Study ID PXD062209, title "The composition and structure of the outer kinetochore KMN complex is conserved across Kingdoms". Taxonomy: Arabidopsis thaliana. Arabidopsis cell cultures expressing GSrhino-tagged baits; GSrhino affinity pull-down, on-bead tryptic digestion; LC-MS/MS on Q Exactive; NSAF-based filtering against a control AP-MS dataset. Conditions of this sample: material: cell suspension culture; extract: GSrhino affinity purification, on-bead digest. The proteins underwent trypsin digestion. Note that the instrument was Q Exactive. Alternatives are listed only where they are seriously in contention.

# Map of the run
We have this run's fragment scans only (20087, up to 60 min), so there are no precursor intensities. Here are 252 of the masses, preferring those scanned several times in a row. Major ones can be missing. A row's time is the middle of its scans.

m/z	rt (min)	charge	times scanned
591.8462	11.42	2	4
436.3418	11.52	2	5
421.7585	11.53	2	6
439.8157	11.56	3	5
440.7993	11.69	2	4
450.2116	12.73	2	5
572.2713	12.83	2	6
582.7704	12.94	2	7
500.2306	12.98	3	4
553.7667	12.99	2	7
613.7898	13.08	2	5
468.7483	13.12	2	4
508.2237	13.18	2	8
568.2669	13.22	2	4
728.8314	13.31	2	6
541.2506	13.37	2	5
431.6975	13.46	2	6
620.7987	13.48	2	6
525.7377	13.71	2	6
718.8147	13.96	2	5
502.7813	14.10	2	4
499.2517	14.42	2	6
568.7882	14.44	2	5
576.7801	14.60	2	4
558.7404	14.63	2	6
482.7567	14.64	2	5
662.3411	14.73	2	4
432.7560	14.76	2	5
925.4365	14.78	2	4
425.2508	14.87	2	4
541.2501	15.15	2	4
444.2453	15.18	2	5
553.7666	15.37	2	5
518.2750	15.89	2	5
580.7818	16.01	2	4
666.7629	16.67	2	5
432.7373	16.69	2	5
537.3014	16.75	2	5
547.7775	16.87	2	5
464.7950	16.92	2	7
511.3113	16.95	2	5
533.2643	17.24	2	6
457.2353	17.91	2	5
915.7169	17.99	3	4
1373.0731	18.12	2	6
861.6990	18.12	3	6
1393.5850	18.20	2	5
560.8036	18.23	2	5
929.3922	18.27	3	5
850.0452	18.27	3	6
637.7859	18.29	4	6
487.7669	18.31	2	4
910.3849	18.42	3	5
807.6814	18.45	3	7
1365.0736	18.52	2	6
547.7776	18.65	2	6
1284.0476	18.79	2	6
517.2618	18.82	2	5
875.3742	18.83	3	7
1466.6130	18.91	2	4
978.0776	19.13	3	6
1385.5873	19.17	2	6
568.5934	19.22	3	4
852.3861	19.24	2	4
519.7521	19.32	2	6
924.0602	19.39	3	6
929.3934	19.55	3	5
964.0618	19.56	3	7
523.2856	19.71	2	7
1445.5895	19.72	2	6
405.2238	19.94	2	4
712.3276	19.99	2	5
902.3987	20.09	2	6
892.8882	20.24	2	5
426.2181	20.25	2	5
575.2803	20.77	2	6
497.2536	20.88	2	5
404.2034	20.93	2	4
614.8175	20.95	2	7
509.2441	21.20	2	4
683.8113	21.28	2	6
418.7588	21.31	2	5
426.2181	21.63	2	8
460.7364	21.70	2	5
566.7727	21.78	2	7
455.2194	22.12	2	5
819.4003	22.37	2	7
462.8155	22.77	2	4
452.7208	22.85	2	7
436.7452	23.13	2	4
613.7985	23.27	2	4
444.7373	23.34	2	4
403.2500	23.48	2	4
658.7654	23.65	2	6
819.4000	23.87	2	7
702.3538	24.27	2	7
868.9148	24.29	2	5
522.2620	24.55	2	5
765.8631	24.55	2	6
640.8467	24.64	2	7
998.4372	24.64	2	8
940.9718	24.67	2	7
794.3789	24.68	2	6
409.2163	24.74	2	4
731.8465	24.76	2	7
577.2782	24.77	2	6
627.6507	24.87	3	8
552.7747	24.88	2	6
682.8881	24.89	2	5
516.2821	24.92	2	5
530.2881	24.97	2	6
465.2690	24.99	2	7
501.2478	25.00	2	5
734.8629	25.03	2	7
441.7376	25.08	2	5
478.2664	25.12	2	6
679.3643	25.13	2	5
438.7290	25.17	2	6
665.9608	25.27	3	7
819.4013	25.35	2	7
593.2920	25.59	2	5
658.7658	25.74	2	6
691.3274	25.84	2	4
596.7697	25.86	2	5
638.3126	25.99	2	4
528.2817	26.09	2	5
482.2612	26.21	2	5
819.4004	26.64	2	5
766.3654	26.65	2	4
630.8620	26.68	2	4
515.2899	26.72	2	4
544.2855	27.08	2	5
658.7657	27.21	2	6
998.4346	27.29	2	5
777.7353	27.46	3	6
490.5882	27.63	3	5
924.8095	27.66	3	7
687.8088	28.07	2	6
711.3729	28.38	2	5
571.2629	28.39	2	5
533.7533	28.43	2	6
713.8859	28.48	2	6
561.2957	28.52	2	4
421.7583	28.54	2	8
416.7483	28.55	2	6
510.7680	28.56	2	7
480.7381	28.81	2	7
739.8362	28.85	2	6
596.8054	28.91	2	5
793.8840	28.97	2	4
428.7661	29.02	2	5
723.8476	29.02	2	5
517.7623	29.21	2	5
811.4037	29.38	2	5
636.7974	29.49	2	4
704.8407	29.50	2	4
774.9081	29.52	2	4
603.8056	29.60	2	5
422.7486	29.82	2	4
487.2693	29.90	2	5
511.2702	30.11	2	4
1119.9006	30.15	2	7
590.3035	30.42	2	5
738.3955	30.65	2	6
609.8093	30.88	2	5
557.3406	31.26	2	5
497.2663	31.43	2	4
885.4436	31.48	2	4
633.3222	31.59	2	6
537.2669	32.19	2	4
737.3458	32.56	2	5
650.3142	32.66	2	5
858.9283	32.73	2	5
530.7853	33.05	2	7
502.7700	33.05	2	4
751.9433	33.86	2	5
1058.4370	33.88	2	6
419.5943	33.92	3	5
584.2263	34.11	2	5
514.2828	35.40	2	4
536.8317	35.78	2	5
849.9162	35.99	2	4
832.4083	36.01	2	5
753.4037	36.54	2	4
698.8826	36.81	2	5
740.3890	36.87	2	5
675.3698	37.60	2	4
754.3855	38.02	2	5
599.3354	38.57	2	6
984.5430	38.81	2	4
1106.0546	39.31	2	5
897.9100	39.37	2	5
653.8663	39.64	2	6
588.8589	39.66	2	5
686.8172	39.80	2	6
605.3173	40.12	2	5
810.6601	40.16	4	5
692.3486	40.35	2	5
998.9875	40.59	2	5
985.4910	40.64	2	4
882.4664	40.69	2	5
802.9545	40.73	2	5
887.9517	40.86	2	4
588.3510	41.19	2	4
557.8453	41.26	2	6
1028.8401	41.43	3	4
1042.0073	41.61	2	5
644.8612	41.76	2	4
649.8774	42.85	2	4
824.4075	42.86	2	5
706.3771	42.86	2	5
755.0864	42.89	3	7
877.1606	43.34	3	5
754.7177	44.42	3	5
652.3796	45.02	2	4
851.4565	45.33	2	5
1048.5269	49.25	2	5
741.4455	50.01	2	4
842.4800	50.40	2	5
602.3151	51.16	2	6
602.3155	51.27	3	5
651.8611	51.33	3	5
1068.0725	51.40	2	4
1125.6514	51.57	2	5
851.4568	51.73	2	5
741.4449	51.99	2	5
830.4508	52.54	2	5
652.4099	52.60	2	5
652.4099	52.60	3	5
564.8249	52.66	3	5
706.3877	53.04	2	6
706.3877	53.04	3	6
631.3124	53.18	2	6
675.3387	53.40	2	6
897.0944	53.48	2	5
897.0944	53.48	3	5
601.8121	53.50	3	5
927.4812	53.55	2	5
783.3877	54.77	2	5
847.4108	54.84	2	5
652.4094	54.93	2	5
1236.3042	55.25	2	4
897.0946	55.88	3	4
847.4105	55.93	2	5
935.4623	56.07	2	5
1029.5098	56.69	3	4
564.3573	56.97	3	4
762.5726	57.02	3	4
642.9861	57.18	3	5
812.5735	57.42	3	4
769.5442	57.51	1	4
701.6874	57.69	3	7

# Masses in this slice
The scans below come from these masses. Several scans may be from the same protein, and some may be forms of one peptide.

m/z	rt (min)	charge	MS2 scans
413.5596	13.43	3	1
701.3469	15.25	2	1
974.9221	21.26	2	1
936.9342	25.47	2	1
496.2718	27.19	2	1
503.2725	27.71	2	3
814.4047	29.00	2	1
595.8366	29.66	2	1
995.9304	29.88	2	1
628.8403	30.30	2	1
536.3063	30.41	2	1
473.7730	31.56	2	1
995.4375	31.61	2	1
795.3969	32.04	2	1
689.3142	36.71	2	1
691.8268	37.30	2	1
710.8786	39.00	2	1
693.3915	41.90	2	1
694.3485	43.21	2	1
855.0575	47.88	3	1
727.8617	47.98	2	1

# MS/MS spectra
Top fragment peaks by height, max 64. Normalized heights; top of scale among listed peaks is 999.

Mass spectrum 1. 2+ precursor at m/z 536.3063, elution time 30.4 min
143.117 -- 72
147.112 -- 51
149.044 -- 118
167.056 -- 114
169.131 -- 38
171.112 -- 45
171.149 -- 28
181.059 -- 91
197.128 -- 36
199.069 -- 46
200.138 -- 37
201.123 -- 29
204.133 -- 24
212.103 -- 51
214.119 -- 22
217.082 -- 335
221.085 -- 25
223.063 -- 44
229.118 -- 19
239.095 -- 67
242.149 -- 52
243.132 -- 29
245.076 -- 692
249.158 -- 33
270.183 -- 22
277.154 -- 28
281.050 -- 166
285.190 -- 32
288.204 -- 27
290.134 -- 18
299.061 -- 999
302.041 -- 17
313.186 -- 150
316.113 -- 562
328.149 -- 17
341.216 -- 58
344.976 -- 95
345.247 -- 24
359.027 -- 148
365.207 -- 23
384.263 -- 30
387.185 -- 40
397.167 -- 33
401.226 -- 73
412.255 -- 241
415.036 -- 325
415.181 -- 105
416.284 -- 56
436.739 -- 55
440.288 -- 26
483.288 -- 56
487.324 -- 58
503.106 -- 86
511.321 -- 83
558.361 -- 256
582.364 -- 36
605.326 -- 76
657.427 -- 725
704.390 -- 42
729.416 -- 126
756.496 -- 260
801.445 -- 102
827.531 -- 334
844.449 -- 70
Ranking:
  DEAVVAAAVVK (99%)
Source protein: Leukocyte receptor cluster-like protein (At4g16535, A0A1P8B457)
Peak labels:
mz,ion
143.12,internal-AV-CO
147.11,y1
171.11,internal-AV
214.12,internal-AAA
217.08,a2
242.15,internal-VAA
245.08,b2
270.18,internal-AVV
313.19,internal-VAAA
316.11,b3
341.22,internal-AVVA
345.25,y3
387.19,a4
397.17,b4-H2O
415.18,b4
416.28,y4
487.32,y5
558.36,y6
657.43,y7
756.50,y8
827.53,y9

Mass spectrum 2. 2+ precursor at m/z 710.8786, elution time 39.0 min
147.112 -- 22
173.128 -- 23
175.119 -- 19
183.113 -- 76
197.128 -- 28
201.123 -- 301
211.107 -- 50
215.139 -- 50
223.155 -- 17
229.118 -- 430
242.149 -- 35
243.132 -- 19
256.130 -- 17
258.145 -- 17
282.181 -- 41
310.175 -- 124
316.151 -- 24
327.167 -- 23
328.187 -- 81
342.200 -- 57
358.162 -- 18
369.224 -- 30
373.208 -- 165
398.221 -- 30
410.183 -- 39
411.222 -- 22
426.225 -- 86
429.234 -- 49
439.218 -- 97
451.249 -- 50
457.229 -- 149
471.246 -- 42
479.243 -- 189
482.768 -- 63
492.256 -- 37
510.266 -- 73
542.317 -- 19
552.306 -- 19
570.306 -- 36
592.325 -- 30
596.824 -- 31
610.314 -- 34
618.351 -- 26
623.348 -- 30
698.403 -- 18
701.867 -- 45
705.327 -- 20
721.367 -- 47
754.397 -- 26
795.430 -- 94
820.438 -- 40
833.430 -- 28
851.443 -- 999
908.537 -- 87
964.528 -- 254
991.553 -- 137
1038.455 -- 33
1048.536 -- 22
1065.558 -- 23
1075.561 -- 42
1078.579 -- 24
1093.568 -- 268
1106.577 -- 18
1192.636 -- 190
Ranking:
  EVVELPMLHPEK (99%)
Source protein: 26S proteasome regulatory subunit 7 homolog A (RPT1A, Q9SSB5) (or a close relative)
Peak labels:
mz,ion
147.11,y1
201.12,a2
211.11,b2-H2O
215.14,internal-EL-CO
229.12,b2
243.13,internal-EL
258.15,y2-H2O
310.18,b3-H2O
328.19,b3
342.20,internal-VEL
373.21,y3
426.23,y7(2+)
429.23,a4
439.22,b4-H2O
457.23,b4
479.24,internal-PMLH
482.77,y8(2+)
492.26,y4-H2O
510.27,y4
542.32,a5
552.31,b5-H2O
570.31,b5
596.82,y10(2+)
623.35,y5
701.87,precursor-H2O(2+)
754.40,y6
833.43,y7-H2O
851.44,y7
964.53,y8
1075.56,y9-H2O
1093.57,y9
1192.64,y10

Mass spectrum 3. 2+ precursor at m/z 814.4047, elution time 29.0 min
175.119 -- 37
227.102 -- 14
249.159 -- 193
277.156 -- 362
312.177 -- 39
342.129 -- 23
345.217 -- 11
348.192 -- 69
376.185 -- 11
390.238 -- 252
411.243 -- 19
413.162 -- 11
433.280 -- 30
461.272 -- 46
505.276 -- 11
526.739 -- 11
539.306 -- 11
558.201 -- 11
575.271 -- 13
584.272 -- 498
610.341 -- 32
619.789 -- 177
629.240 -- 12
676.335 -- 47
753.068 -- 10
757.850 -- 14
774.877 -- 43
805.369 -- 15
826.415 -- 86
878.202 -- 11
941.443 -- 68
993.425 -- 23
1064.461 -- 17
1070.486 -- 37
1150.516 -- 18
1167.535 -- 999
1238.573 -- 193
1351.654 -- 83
Ranking:
  IYLAPEDSEAQVHR (99%)
Source protein: RRM domain-containing protein (At3g56510, A0A5S9XM27)
Peak labels:
mz,ion
175.12,y1
227.10,internal-PE
249.16,a2
277.16,b2
312.18,y2
342.13,internal-PED
348.19,internal-YLA
390.24,b3
411.24,y3
433.28,a4
461.27,b4
526.74,y9-H2O(2+)
539.31,y4
558.20,internal-PEDSE
575.27,y10-H2O(2+)
584.27,y10(2+)
610.34,y5
619.79,y11(2+)
629.24,internal-PEDSEA
676.34,y12(2+)
826.42,y7
941.44,y8
1070.49,y9
1150.52,y10-NH3
1167.54,y10
1238.57,y11
1351.65,y12

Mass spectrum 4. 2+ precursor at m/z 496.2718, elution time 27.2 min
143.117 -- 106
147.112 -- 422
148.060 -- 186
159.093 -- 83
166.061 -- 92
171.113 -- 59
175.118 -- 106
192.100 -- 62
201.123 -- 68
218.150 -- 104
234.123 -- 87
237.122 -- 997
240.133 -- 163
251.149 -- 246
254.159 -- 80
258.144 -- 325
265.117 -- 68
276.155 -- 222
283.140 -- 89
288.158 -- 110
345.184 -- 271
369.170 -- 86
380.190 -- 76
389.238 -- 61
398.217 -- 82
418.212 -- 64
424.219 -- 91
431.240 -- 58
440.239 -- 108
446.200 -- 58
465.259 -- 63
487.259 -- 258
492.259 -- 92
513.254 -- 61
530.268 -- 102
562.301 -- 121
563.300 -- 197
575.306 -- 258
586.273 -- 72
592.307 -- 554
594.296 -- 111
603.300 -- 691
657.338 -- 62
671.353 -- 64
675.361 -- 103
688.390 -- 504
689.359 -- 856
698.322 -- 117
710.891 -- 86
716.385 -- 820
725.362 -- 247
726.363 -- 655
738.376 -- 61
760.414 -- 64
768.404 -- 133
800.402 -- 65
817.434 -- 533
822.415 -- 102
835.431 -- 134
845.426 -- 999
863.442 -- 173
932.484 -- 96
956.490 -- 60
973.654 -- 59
Ranking:
  RPWYLEK (99%)
Source protein: Leukocyte receptor cluster-like protein (At4g16535, A0A1P8B457)
Peak labels:
mz,ion
147.11,y1
159.09,W immonium
254.16,b2
258.14,y2-H2O
276.16,y2
389.24,y3
440.24,b3
487.26,precursor-H2O(2+)
575.31,a4
586.27,b4-NH3
603.30,b4
688.39,a5
716.39,b5
738.38,y5
817.43,a6
835.43,y6
845.43,b6

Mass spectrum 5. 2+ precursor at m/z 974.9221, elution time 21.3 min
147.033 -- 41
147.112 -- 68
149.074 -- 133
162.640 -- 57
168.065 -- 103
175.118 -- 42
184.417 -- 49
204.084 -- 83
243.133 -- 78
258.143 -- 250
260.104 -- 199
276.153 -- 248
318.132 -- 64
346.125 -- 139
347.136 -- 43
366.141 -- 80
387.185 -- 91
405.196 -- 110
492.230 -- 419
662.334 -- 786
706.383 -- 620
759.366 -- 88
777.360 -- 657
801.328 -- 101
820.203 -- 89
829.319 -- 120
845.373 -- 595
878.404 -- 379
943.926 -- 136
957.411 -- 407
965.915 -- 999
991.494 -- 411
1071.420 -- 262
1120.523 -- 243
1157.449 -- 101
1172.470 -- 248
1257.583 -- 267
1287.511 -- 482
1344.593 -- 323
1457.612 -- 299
Ranking:
  MQSEESHELTDGISEEK (99%)
Source protein: RRM domain-containing protein (At3g56510, A0A5S9XM27)
Peak labels:
mz,ion
147.11,y1
243.13,internal-EL
258.14,y2-H2O
260.10,b2
276.15,y2
346.13,internal-SEE
347.14,b3
387.19,y3-H2O
405.20,y3
492.23,y4
662.33,y6
777.36,y7
829.32,b7
845.37,y15(2+)
878.40,y8
965.92,precursor-H2O(2+)
991.49,y9
1071.42,b9
1120.52,y10
1172.47,b10
1257.58,y11
1287.51,b11
1457.61,b13

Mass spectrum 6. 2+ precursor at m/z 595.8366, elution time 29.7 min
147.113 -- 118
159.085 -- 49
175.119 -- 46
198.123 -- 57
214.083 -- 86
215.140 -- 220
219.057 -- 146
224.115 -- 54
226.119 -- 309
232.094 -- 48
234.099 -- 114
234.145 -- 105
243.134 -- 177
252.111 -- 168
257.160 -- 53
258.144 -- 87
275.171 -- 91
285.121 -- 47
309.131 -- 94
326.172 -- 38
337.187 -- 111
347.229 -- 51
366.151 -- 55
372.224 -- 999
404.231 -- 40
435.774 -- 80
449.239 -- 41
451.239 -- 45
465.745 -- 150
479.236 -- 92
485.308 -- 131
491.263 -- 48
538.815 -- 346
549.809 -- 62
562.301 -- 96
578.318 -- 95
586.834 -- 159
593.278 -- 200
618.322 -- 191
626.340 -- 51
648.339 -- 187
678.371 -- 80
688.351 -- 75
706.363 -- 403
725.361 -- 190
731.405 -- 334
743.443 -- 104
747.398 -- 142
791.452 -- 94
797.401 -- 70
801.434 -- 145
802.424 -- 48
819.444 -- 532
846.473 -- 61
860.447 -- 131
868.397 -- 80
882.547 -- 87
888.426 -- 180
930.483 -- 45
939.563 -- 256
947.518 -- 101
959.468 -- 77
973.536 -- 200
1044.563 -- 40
Ranking:
  GGHGGLNILPQK (99%)
Source protein: Leukocyte receptor cluster-like protein (At4g16535, A0A1P8B457)
Peak labels:
mz,ion
147.11,y1
198.12,internal-PQ-CO
224.12,a3
226.12,internal-PQ
234.10,b3-H2O
252.11,b3
257.16,y2-H2O
258.14,y2-NH3
275.17,y2
309.13,b4
366.15,b5
372.22,y3
451.24,a6
479.24,b6
485.31,y4
538.82,y10(2+)
586.83,precursor-H2O(2+)
593.28,b7
678.37,a8
688.35,b8-H2O
706.36,b8
791.45,a9
801.43,b9-H2O
802.42,b9-NH3
819.44,b9
882.55,y8
939.56,y9
1044.56,b11

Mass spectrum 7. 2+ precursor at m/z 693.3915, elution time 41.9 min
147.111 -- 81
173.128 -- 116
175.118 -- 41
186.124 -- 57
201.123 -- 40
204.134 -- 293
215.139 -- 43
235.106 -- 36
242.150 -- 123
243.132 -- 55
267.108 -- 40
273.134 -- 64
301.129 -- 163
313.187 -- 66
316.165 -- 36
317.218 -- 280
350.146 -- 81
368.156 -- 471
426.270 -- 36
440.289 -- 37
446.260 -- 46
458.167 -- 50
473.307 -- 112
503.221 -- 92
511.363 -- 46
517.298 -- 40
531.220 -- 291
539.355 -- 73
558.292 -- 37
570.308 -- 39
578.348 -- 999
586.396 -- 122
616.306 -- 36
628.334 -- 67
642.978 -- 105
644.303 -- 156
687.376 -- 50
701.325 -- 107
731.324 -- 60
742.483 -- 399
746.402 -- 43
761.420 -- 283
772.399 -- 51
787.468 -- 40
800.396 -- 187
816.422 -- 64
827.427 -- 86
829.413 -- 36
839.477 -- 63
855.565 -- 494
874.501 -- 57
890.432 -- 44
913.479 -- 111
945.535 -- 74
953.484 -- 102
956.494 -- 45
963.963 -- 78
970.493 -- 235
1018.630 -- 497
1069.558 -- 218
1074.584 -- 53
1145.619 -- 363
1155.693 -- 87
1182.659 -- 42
Ranking:
  TEHYLGVLGVLGK (99%)
Source protein: Pentatricopeptide repeat-containing protein At2g15690, mitochondrial (PCMP-H66, Q9ZQE5)
Peak labels:
mz,ion
147.11,y1
186.12,y2-H2O
204.13,y2
267.11,internal-EH
273.13,internal-HY-CO
301.13,internal-HY
317.22,y3
350.15,b3-H2O
368.16,b3
473.31,y5
503.22,a4
531.22,b4
578.35,y11(2+)
586.40,y6
616.31,a5
644.30,b5
701.33,b6
742.48,y8
772.40,a7
800.40,b7
855.57,y9
913.48,b8
970.49,b9
1018.63,y10
1069.56,b10
1155.69,y11
1182.66,b11
Looks chimeric with: IQAEALPFALEGK (2+, m/z 693.89): b2 242.15, b3 313.19, y4 446.26, y5 517.30, y7 761.42, y8 874.50, y9 945.54, y10 1074.58, y11 1145.62

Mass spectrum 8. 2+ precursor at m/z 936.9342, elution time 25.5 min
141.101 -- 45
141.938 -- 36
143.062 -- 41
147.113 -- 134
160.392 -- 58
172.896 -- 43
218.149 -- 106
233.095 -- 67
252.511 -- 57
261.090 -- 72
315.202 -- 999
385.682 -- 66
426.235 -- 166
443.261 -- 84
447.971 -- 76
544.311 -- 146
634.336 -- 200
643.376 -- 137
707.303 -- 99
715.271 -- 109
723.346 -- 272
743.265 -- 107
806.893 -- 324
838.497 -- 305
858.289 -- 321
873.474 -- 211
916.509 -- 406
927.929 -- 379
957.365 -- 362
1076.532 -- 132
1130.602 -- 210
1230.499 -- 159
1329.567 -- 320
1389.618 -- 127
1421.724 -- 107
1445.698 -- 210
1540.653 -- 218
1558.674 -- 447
Ranking:
  MEETDHDVSSVVTQPAK (99%)
Source protein: Tudor/PWWP/MBT superfamily protein (C24_LOCUS1643, A0A5S9UP87)
Peak labels:
mz,ion
147.11,y1
218.15,y2
233.10,a2
261.09,b2
315.20,y3
426.24,y4-NH3
443.26,y4
544.31,y5
634.34,y12(2+)
643.38,y6
715.27,a6
743.27,b6
806.89,y15(2+)
858.29,b7
916.51,y9
927.93,precursor-H2O(2+)
957.37,b8
1130.60,y11
1230.50,b11
1329.57,b12
1540.65,b14-H2O
1558.67,b14

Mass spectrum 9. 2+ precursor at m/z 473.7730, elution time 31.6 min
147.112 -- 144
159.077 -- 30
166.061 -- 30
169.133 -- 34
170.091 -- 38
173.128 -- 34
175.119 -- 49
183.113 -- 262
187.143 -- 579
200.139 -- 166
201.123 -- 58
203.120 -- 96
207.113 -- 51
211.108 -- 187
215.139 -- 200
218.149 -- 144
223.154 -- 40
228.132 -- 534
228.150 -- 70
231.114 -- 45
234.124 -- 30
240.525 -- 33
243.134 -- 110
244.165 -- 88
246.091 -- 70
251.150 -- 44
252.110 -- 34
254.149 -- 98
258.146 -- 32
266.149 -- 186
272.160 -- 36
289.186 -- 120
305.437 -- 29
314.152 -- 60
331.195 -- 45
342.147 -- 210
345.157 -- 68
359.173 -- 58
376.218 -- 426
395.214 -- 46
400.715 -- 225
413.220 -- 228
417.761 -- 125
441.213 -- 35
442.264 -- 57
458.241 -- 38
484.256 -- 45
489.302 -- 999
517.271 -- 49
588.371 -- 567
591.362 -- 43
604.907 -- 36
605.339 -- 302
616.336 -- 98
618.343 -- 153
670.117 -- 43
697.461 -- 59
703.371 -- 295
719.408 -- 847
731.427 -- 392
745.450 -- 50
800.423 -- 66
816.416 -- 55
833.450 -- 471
Ranking:
  LNMVLSAAK (99%)
Source protein: RRM domain-containing protein (At3g56510, A0A5S9XM27)
Peak labels:
mz,ion
147.11,y1
159.08,internal-SA
200.14,a2
201.12,y2-NH3
203.12,internal-MV-CO
211.11,b2-NH3
218.15,y2
228.13,b2
231.11,internal-MV
246.09,internal-NM
272.16,y3-NH3
289.19,y3
342.15,b3-NH3
345.16,internal-NMV
359.17,b3
376.22,y4
441.21,b4-NH3
458.24,b4
489.30,y5
588.37,y6
719.41,y7
800.42,b8
833.45,y8

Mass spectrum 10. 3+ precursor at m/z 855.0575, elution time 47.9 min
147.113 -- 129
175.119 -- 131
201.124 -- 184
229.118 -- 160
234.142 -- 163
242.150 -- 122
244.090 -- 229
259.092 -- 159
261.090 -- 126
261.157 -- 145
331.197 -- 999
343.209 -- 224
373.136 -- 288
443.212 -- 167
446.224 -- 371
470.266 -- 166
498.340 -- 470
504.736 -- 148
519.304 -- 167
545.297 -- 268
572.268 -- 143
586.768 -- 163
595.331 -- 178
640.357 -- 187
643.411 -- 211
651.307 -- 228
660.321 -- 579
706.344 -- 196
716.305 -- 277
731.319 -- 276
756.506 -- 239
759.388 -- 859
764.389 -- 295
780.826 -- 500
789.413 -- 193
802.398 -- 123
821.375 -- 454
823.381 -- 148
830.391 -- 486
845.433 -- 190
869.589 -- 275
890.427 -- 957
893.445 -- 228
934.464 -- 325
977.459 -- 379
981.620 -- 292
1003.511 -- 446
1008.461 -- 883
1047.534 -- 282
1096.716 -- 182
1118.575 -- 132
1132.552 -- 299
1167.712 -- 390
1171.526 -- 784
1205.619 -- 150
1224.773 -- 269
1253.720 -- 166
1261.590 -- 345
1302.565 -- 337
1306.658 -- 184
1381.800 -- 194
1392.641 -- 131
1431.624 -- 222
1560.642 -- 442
Ranking:
  LHGDIDLEDYMEELMVDVDPSK (99%)
Source protein: Pentatricopeptide repeat-containing protein At2g15690, mitochondrial (PCMP-H66, Q9ZQE5)
Peak labels:
mz,ion
147.11,y1
201.12,internal-DI-CO
229.12,internal-DI
234.14,y2
259.09,internal-EE
261.09,internal-ME
331.20,y3
446.22,y4
504.74,b9(2+)
545.30,y5
651.31,b6
660.32,y6
716.31,b12(2+)
759.39,y7
764.39,b7
780.83,b13(2+)
890.43,y8
893.45,b8
1003.51,y9
1008.46,b9
1132.55,y10
1171.53,b10
1261.59,y11
1302.57,b11
1392.64,y12
1431.62,b12
1560.64,b13

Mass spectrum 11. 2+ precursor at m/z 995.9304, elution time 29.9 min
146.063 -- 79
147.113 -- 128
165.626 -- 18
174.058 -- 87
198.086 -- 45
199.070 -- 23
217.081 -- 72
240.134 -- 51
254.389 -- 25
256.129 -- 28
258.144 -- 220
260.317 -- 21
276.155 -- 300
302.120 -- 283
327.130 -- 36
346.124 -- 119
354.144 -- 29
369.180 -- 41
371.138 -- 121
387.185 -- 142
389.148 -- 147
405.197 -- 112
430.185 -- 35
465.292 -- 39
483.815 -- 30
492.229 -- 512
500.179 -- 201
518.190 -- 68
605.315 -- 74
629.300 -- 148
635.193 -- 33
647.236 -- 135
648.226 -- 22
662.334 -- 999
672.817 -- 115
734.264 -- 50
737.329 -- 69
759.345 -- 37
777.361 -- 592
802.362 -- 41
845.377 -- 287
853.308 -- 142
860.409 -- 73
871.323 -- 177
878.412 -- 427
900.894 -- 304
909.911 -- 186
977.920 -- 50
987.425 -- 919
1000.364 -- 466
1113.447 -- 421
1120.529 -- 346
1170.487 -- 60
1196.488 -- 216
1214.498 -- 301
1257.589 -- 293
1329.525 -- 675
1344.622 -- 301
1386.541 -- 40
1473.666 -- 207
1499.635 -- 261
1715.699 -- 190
Relative to scan 5, the neutral mass is about 42.02 Da heavier. Recurring here: that scan's y3, y4, y6, y7, y8, y10, y11 and y15(2+). Moved by the same mass: that scan's b2 to 302.12, b3 to 389.15, b7 to 871.32, b9 to 1113.45, b10 to 1214.50.
Ranking:
  [+42.0106]-MQSEESHELTDGISEEK (99%)
Source protein: RRM domain-containing protein (At3g56510, A0A5S9XM27)
Peak labels:
mz,ion
146.06,a1
147.11,y1
174.06,b1
199.07,internal-SE-H2O
217.08,internal-SE
258.14,y2-H2O
276.16,y2
302.12,b2
346.12,internal-SEE
371.14,b3-H2O
387.19,y3-H2O
389.15,b3
405.20,y3
492.23,y4
500.18,b4-H2O
518.19,b4
605.32,y5
629.30,y11(2+)
647.24,b5
662.33,y6
672.82,y12(2+)
734.26,b6
737.33,y13(2+)
759.35,y7-H2O
777.36,y7
845.38,y15(2+)
853.31,b7-H2O
871.32,b7
878.41,y8
900.89,y16-NH3(2+)
987.43,precursor-NH3(2+)
1000.36,b8
1113.45,b9
1120.53,y10
1196.49,b10-H2O
1214.50,b10
1257.59,y11
1329.53,b11
1344.62,y12
1386.54,b12
1473.67,y13
1499.64,b13
1715.70,b15

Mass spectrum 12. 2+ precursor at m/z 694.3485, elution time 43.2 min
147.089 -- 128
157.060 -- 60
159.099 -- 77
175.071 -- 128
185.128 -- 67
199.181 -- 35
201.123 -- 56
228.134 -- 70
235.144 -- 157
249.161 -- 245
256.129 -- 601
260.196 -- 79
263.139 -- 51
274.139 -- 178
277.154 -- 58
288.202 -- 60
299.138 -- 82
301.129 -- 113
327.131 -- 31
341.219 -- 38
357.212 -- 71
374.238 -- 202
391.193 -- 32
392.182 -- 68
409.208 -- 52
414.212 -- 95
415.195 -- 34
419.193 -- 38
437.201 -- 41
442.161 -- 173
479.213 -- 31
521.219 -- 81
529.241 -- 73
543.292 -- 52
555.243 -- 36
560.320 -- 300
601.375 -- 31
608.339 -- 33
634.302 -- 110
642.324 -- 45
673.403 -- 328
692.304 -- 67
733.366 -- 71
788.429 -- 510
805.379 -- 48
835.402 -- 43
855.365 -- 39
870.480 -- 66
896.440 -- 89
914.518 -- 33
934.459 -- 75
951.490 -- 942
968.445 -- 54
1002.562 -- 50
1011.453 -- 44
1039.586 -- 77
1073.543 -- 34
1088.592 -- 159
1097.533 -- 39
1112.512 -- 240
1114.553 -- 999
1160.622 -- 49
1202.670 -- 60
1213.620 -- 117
Ranking:
  SSVYYDIWNIK (99%)
Source protein: RRM domain-containing protein (At3g56510, A0A5S9XM27)
Peak labels:
mz,ion
157.06,b2-H2O
175.07,b2
228.13,internal-NI
235.14,internal-VY-CO
256.13,b3-H2O
260.20,y2
263.14,internal-VY
274.14,b3
299.14,internal-YY-CO
301.13,internal-WN
327.13,internal-YY
357.21,y3-NH3
374.24,y3
392.18,internal-YDI
409.21,a4
414.21,internal-IWN
415.20,internal-DIW
419.19,b4-H2O
437.20,b4
442.16,internal-YYD
529.24,internal-DIWN
543.29,y4-NH3
555.24,internal-YYDI
560.32,y4
642.32,y10-NH3(2+)
673.40,y5
788.43,y6
934.46,y7-NH3
951.49,y7
1097.53,y8-NH3
1114.55,y8
1213.62,y9

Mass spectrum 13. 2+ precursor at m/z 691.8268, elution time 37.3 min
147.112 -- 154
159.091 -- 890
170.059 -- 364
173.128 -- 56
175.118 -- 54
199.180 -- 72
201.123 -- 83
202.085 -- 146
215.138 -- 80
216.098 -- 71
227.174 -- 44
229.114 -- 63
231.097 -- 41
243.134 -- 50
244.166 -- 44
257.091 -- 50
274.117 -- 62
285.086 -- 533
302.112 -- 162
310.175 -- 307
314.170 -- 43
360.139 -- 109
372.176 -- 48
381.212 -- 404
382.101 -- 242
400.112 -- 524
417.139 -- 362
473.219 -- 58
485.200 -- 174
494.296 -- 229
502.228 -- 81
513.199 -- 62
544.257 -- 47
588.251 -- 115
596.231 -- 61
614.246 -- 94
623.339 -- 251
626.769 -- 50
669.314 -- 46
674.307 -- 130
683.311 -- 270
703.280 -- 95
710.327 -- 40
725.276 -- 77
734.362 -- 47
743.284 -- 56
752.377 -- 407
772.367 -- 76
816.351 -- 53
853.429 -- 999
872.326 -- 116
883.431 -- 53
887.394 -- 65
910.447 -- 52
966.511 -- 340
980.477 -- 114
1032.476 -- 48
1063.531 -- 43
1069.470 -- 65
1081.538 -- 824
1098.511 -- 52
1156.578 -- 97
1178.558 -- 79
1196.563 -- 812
Ranking:
  WDDLTEEIAYK (99%)
Source protein: RRM domain-containing protein (At3g56510, A0A5S9XM27)
Peak labels:
mz,ion
147.11,y1
159.09,W immonium
215.14,internal-LT
231.10,internal-TE
243.13,internal-EI
274.12,a2
302.11,b2
310.18,y2
314.17,internal-EIA
360.14,internal-TEE
372.18,internal-EEI
381.21,y3
417.14,b3
473.22,internal-LTEE
494.30,y4
623.34,y5
683.31,precursor-NH3(2+)
752.38,y6
853.43,y7
966.51,y8
1063.53,y9-H2O
1081.54,y9
1178.56,y10-H2O
1196.56,y10

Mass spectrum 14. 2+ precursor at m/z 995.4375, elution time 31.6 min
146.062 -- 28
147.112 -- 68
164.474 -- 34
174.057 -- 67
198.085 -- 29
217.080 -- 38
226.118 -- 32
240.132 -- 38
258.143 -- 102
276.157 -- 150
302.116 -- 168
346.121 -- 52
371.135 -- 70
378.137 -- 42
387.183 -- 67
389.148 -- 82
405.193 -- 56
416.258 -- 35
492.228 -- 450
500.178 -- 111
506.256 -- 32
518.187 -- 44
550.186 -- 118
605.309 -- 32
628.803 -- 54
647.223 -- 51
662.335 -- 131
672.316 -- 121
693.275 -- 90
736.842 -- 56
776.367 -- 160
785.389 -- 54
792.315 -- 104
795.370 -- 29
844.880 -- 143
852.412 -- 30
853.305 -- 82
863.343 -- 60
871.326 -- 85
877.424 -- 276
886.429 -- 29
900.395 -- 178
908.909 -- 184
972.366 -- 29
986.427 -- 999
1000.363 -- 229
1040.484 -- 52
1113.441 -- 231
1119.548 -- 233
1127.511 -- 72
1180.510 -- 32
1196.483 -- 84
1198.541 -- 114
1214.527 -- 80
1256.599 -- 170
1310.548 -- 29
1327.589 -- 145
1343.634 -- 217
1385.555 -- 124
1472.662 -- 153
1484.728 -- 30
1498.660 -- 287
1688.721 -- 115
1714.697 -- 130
Ranking:
  [+42.0106]-MQSEESHELTNGISEEK (99%)
Source protein: a variant or close relative of RRM domain-containing protein (At3g56510, A0A5S9XM27)
Peak labels:
mz,ion
146.06,a1
147.11,y1
174.06,b1
217.08,internal-SE
258.14,y2-H2O
276.16,y2
302.12,b2
346.12,internal-SEE
371.14,b3-H2O
387.18,y3-H2O
389.15,b3
405.19,y3
492.23,y4
500.18,b4-H2O
518.19,b4
605.31,y5
628.80,y11(2+)
647.22,b5
662.34,y6
672.32,y12(2+)
693.28,b12(2+)
736.84,y13(2+)
776.37,y7
844.88,y15(2+)
853.31,b7-H2O
871.33,b7
877.42,y8
900.40,y16-NH3(2+)
908.91,y16(2+)
972.37,a8
986.43,precursor-H2O(2+)
1000.36,b8
1113.44,b9
1119.55,y10
1196.48,b10-H2O
1256.60,y11
1310.55,b11-H2O
1343.63,y12
1385.56,b12
1472.66,y13
1498.66,b13
1688.72,y15
1714.70,b15

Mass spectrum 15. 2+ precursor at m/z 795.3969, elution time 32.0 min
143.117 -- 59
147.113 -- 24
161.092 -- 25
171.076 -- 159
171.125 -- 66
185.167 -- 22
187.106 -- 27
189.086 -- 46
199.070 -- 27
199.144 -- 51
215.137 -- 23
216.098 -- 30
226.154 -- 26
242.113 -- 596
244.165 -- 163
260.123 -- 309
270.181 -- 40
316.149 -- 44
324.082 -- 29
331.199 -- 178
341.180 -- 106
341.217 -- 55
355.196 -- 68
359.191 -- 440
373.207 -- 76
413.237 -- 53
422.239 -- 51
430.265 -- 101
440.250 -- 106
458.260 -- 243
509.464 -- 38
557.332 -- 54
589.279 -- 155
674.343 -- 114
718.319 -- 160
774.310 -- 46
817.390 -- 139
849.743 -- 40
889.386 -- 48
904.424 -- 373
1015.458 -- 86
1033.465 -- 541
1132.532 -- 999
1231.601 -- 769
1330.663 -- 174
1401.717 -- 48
Ranking:
  STAVVVESVESEEPK (99%)
Source protein: Leukocyte receptor cluster-like protein (At4g16535, A0A1P8B457)
Peak labels:
mz,ion
147.11,y1
161.09,a2
171.08,b2-H2O
187.11,internal-SV
189.09,b2
199.14,internal-VV
226.15,y2-H2O
242.11,b3-H2O
244.17,y2
260.12,b3
270.18,internal-AVV
316.15,internal-VES
331.20,a4
341.18,b4-H2O
355.20,y3-H2O
359.19,b4
373.21,y3
430.27,a5
440.25,b5-H2O
458.26,b5
557.33,b6
589.28,y5
718.32,y6
817.39,y7
904.42,y8
1015.46,y9-H2O
1033.47,y9
1132.53,y10
1231.60,y11
1330.66,y12
1401.72,y13

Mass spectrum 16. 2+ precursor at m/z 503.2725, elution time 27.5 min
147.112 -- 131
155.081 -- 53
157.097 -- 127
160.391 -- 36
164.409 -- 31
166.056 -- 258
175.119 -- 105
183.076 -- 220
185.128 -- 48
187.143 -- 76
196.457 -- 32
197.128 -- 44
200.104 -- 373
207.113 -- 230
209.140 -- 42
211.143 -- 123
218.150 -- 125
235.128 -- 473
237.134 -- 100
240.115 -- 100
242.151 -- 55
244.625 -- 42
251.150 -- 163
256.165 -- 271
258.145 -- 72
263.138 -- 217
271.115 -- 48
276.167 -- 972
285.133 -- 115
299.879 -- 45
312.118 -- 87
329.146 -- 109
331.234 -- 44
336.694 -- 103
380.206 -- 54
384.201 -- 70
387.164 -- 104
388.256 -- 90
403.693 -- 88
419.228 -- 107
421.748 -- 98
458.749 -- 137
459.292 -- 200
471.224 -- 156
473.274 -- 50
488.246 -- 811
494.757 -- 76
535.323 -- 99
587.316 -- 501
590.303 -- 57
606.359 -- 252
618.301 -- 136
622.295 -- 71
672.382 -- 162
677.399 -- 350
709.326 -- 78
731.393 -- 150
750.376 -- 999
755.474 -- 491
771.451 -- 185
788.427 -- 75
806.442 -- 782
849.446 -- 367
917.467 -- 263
Ranking:
  GVVYVPDTR (99%)
Source protein: Pentatricopeptide repeat-containing protein At2g15690, mitochondrial (PCMP-H66, Q9ZQE5)
Peak labels:
mz,ion
157.10,b2
175.12,y1
244.63,y4(2+)
256.17,b3
276.17,y2
419.23,b4
471.22,y4-NH3
488.25,y4
494.76,precursor-NH3(2+)
587.32,y5
750.38,y6
849.45,y7

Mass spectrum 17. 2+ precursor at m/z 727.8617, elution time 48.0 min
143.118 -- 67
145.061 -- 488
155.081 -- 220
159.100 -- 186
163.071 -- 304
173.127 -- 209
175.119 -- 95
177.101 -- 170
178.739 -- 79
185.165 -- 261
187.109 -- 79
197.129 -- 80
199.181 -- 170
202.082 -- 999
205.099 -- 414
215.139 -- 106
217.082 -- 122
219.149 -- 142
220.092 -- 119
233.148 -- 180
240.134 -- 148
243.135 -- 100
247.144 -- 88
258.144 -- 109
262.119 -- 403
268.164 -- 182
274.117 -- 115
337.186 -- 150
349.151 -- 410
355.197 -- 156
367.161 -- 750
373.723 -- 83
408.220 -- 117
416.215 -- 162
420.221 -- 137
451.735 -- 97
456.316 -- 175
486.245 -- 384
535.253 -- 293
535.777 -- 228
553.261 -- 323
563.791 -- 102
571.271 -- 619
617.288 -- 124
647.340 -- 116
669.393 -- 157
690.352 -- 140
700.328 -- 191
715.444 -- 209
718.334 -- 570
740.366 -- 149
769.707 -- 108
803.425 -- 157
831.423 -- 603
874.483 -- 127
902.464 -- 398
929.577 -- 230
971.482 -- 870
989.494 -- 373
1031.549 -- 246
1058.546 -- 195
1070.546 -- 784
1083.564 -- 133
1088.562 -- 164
Ranking:
  PGLSTDFLASVFGGS (99%)
Source protein: RRM domain-containing protein (At3g56510, A0A5S9XM27)
Peak labels:
mz,ion
145.06,y2-H2O
155.08,b2
163.07,y2
177.10,internal-FG-CO
187.11,internal-SV
202.08,y3-H2O
205.10,internal-FG
217.08,internal-TD
219.15,internal-VF-CO
220.09,y3
240.13,internal-GLS-H2O
247.14,internal-VF
258.14,internal-GLS
262.12,internal-FGG
268.16,b3
337.19,b4-H2O
349.15,y4-H2O
355.20,b4
367.16,y4
535.25,y6-H2O
553.26,y6
571.27,b6
700.33,b7-H2O
718.33,b7
803.43,a8
831.42,b8
902.46,b9
971.48,b10-H2O
989.49,b10
1070.55,b11-H2O
1088.56,b11

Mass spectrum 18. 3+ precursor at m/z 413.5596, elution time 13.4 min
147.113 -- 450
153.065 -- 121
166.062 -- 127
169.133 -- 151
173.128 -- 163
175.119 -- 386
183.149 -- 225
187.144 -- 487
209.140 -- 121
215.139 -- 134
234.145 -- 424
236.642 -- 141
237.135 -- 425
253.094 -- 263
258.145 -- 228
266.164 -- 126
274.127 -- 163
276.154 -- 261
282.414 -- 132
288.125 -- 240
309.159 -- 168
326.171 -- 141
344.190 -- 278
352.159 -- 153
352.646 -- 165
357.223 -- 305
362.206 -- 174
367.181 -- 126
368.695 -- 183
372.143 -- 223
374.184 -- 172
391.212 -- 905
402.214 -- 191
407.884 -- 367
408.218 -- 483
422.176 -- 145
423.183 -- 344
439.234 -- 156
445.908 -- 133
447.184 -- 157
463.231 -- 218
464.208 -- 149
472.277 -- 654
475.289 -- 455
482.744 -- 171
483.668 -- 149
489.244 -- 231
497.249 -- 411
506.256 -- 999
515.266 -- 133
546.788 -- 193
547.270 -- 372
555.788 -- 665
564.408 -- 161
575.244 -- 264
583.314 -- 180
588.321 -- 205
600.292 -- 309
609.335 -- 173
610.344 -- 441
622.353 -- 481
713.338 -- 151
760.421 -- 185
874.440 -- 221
Ranking:
  KVHDHFLQSK (99%)
Source protein: Pentatricopeptide repeat-containing protein At2g15690, mitochondrial (PCMP-H66, Q9ZQE5)
Peak labels:
mz,ion
147.11,y1
234.15,y2
309.16,b5(2+)
344.19,y3-H2O
352.16,internal-VHD
362.21,y3
374.18,b6-NH3(2+)
407.88,precursor-NH3(3+)
408.22,precursor-NH3(3+) isotope
439.23,b7(2+)
463.23,b4-NH3
475.29,y4
497.25,y8-H2O(2+)
506.26,y8(2+)
546.79,b9(2+)
547.27,y9-NH3(2+)
555.79,y9(2+)
600.29,b5-NH3
622.35,y5
874.44,y7

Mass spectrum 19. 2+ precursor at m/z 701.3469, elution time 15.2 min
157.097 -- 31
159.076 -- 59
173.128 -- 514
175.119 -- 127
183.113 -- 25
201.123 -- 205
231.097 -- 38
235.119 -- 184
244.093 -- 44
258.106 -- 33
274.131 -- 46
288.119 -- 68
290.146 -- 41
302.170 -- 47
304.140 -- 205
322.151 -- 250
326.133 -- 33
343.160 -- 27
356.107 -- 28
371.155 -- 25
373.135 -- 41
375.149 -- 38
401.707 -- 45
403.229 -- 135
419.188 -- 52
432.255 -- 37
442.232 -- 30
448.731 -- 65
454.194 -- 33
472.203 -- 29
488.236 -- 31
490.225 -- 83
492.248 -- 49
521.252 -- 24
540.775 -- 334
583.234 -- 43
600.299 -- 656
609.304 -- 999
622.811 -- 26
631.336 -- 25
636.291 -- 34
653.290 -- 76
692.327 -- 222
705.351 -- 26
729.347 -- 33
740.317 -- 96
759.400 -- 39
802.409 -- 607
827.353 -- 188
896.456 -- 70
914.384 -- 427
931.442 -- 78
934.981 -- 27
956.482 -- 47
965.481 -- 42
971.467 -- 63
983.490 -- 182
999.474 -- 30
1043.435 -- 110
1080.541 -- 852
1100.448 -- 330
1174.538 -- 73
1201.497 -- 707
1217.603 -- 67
Ranking:
  SPHPSHQIDVER (99%)
Source protein: Mediator of RNA polymerase II transcription subunit 28 (MED28, Q9LFA5)
Peak labels:
mz,ion
157.10,a2
175.12,y1
235.12,internal-PH
304.14,b3-H2O
322.15,b3
403.23,y3
448.73,y7(2+)
492.25,y8(2+)
540.78,y9(2+)
600.30,y10-H2O(2+)
609.30,y10(2+)
631.34,y5
759.40,y6
896.46,y7
965.48,y8-H2O
983.49,y8
1080.54,y9
1217.60,y10

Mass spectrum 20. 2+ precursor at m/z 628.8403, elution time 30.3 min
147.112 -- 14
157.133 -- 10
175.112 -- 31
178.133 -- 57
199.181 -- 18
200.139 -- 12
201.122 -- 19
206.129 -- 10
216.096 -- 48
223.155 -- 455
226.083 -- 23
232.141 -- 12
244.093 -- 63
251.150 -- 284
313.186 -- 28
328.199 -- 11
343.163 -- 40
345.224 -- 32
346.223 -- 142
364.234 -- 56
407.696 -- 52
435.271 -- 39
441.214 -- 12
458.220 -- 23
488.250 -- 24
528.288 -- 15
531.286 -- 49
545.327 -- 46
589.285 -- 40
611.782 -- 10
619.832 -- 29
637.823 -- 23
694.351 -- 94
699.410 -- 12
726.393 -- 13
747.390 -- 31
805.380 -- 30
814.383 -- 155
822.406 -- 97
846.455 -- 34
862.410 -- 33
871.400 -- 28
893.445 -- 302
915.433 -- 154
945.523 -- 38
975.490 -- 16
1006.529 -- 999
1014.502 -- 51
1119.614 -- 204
Ranking:
  HILAQYGELGR (99%)
Source protein: RRM domain-containing protein (At3g56510, A0A5S9XM27)
Peak labels:
mz,ion
223.16,a2
232.14,y2
251.15,b2
313.19,internal-LAQ
328.20,y3-NH3
345.22,y3
346.22,b3-H2O
364.23,b3
435.27,b4
531.29,y5
619.83,precursor-H2O(2+)
694.35,y6
726.39,b6
805.38,y7-NH3
822.41,y7
893.45,y8
1006.53,y9
1119.61,y10

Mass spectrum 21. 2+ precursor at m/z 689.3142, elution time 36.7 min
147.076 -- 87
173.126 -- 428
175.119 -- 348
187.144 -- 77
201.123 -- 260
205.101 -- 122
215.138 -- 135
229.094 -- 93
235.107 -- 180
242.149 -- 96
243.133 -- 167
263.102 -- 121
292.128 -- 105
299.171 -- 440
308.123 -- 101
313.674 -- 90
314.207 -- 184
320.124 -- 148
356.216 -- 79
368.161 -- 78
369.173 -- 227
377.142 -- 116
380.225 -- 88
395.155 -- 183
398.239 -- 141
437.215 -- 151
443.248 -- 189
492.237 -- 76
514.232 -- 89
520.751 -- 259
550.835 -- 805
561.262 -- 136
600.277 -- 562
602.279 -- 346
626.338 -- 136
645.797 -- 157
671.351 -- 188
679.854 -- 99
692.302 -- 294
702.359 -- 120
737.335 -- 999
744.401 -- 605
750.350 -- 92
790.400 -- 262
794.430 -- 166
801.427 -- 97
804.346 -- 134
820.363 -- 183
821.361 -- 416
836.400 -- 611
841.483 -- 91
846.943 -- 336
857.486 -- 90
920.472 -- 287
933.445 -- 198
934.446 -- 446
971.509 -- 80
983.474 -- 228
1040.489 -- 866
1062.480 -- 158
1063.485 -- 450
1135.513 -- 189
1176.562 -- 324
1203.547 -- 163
Ranking:
  SSYGFVHYFDR (99%)
Source protein: Oligouridylate-binding protein 1C (UBP1C, Q9LJH8) (or a close relative)
Peak labels:
mz,ion
147.08,a2
175.12,y1
308.12,internal-SYG
320.12,b3-H2O
368.16,internal-YGF
369.17,y5(2+)
377.14,b4-H2O
395.16,b4
437.22,y3
492.24,y7(2+)
520.75,y8(2+)
600.28,y4
602.28,y9(2+)
645.80,y10(2+)
737.34,y5
836.40,y6
983.47,y7
1040.49,y8
1203.55,y9

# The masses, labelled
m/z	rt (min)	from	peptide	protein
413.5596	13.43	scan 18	KVHDHFLQSK	PCMP-H66
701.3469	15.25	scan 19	SPHPSHQIDVER	MED28
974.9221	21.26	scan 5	MQSEESHELTDGISEEK	RRM domain-containing protein (A0A5S9XM27)
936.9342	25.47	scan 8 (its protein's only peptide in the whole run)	MEETDHDVSSVVTQPAK	Tudor/PWWP/MBT superfamily protein (A0A5S9UP87) (rests on one peptide)
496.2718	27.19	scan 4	RPWYLEK	Leukocyte receptor cluster-like protein (A0A1P8B457)
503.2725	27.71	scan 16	GVVYVPDTR	PCMP-H66
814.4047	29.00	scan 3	IYLAPEDSEAQVHR	RRM domain-containing protein (A0A5S9XM27)
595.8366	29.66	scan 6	GGHGGLNILPQK	Leukocyte receptor cluster-like protein (A0A1P8B457)
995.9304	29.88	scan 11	[+42.0106]-MQSEESHELTDGISEEK	RRM domain-containing protein (A0A5S9XM27)
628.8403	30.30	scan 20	HILAQYGELGR	RRM domain-containing protein (A0A5S9XM27)
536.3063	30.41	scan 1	DEAVVAAAVVK	Leukocyte receptor cluster-like protein (A0A1P8B457)
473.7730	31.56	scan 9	LNMVLSAAK	RRM domain-containing protein (A0A5S9XM27)
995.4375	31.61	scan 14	[+42.0106]-MQSEESHELTNGISEEK	a variant or close relative of RRM domain-containing protein (A0A5S9XM27)
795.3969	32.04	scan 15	STAVVVESVESEEPK	Leukocyte receptor cluster-like protein (A0A1P8B457)
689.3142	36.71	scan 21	SSYGFVHYFDR	UBP1C (or a close relative)
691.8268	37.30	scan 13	WDDLTEEIAYK	RRM domain-containing protein (A0A5S9XM27)
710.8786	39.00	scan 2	EVVELPMLHPEK	RPT1A (or a close relative)
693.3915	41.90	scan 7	TEHYLGVLGVLGK	PCMP-H66
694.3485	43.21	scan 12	SSVYYDIWNIK	RRM domain-containing protein (A0A5S9XM27)
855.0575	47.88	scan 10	LHGDIDLEDYMEELMVDVDPSK	PCMP-H66
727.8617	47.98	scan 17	PGLSTDFLASVFGGS	RRM domain-containing protein (A0A5S9XM27)

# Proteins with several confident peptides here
- Scans 1, 4, 6 and 15: 4 peptides of Leukocyte receptor cluster-like protein (At4g16535, A0A1P8B457). These scans cover residues 2-13, 77-102 and 177-183 of its 252 residues.
- Scans 3, 5, 9, 11, 12, 13, 14, 17 and 20: 8 peptides of RRM domain-containing protein (At3g56510, A0A5S9XM27) or of its close relatives.
- Scans 7, 10, 16 and 18: 4 peptides of Pentatricopeptide repeat-containing protein At2g15690, mitochondrial (PCMP-H66, Q9ZQE5). These scans cover residues 257-266, 373-385, 417-438 and 485-493 of its 579 residues.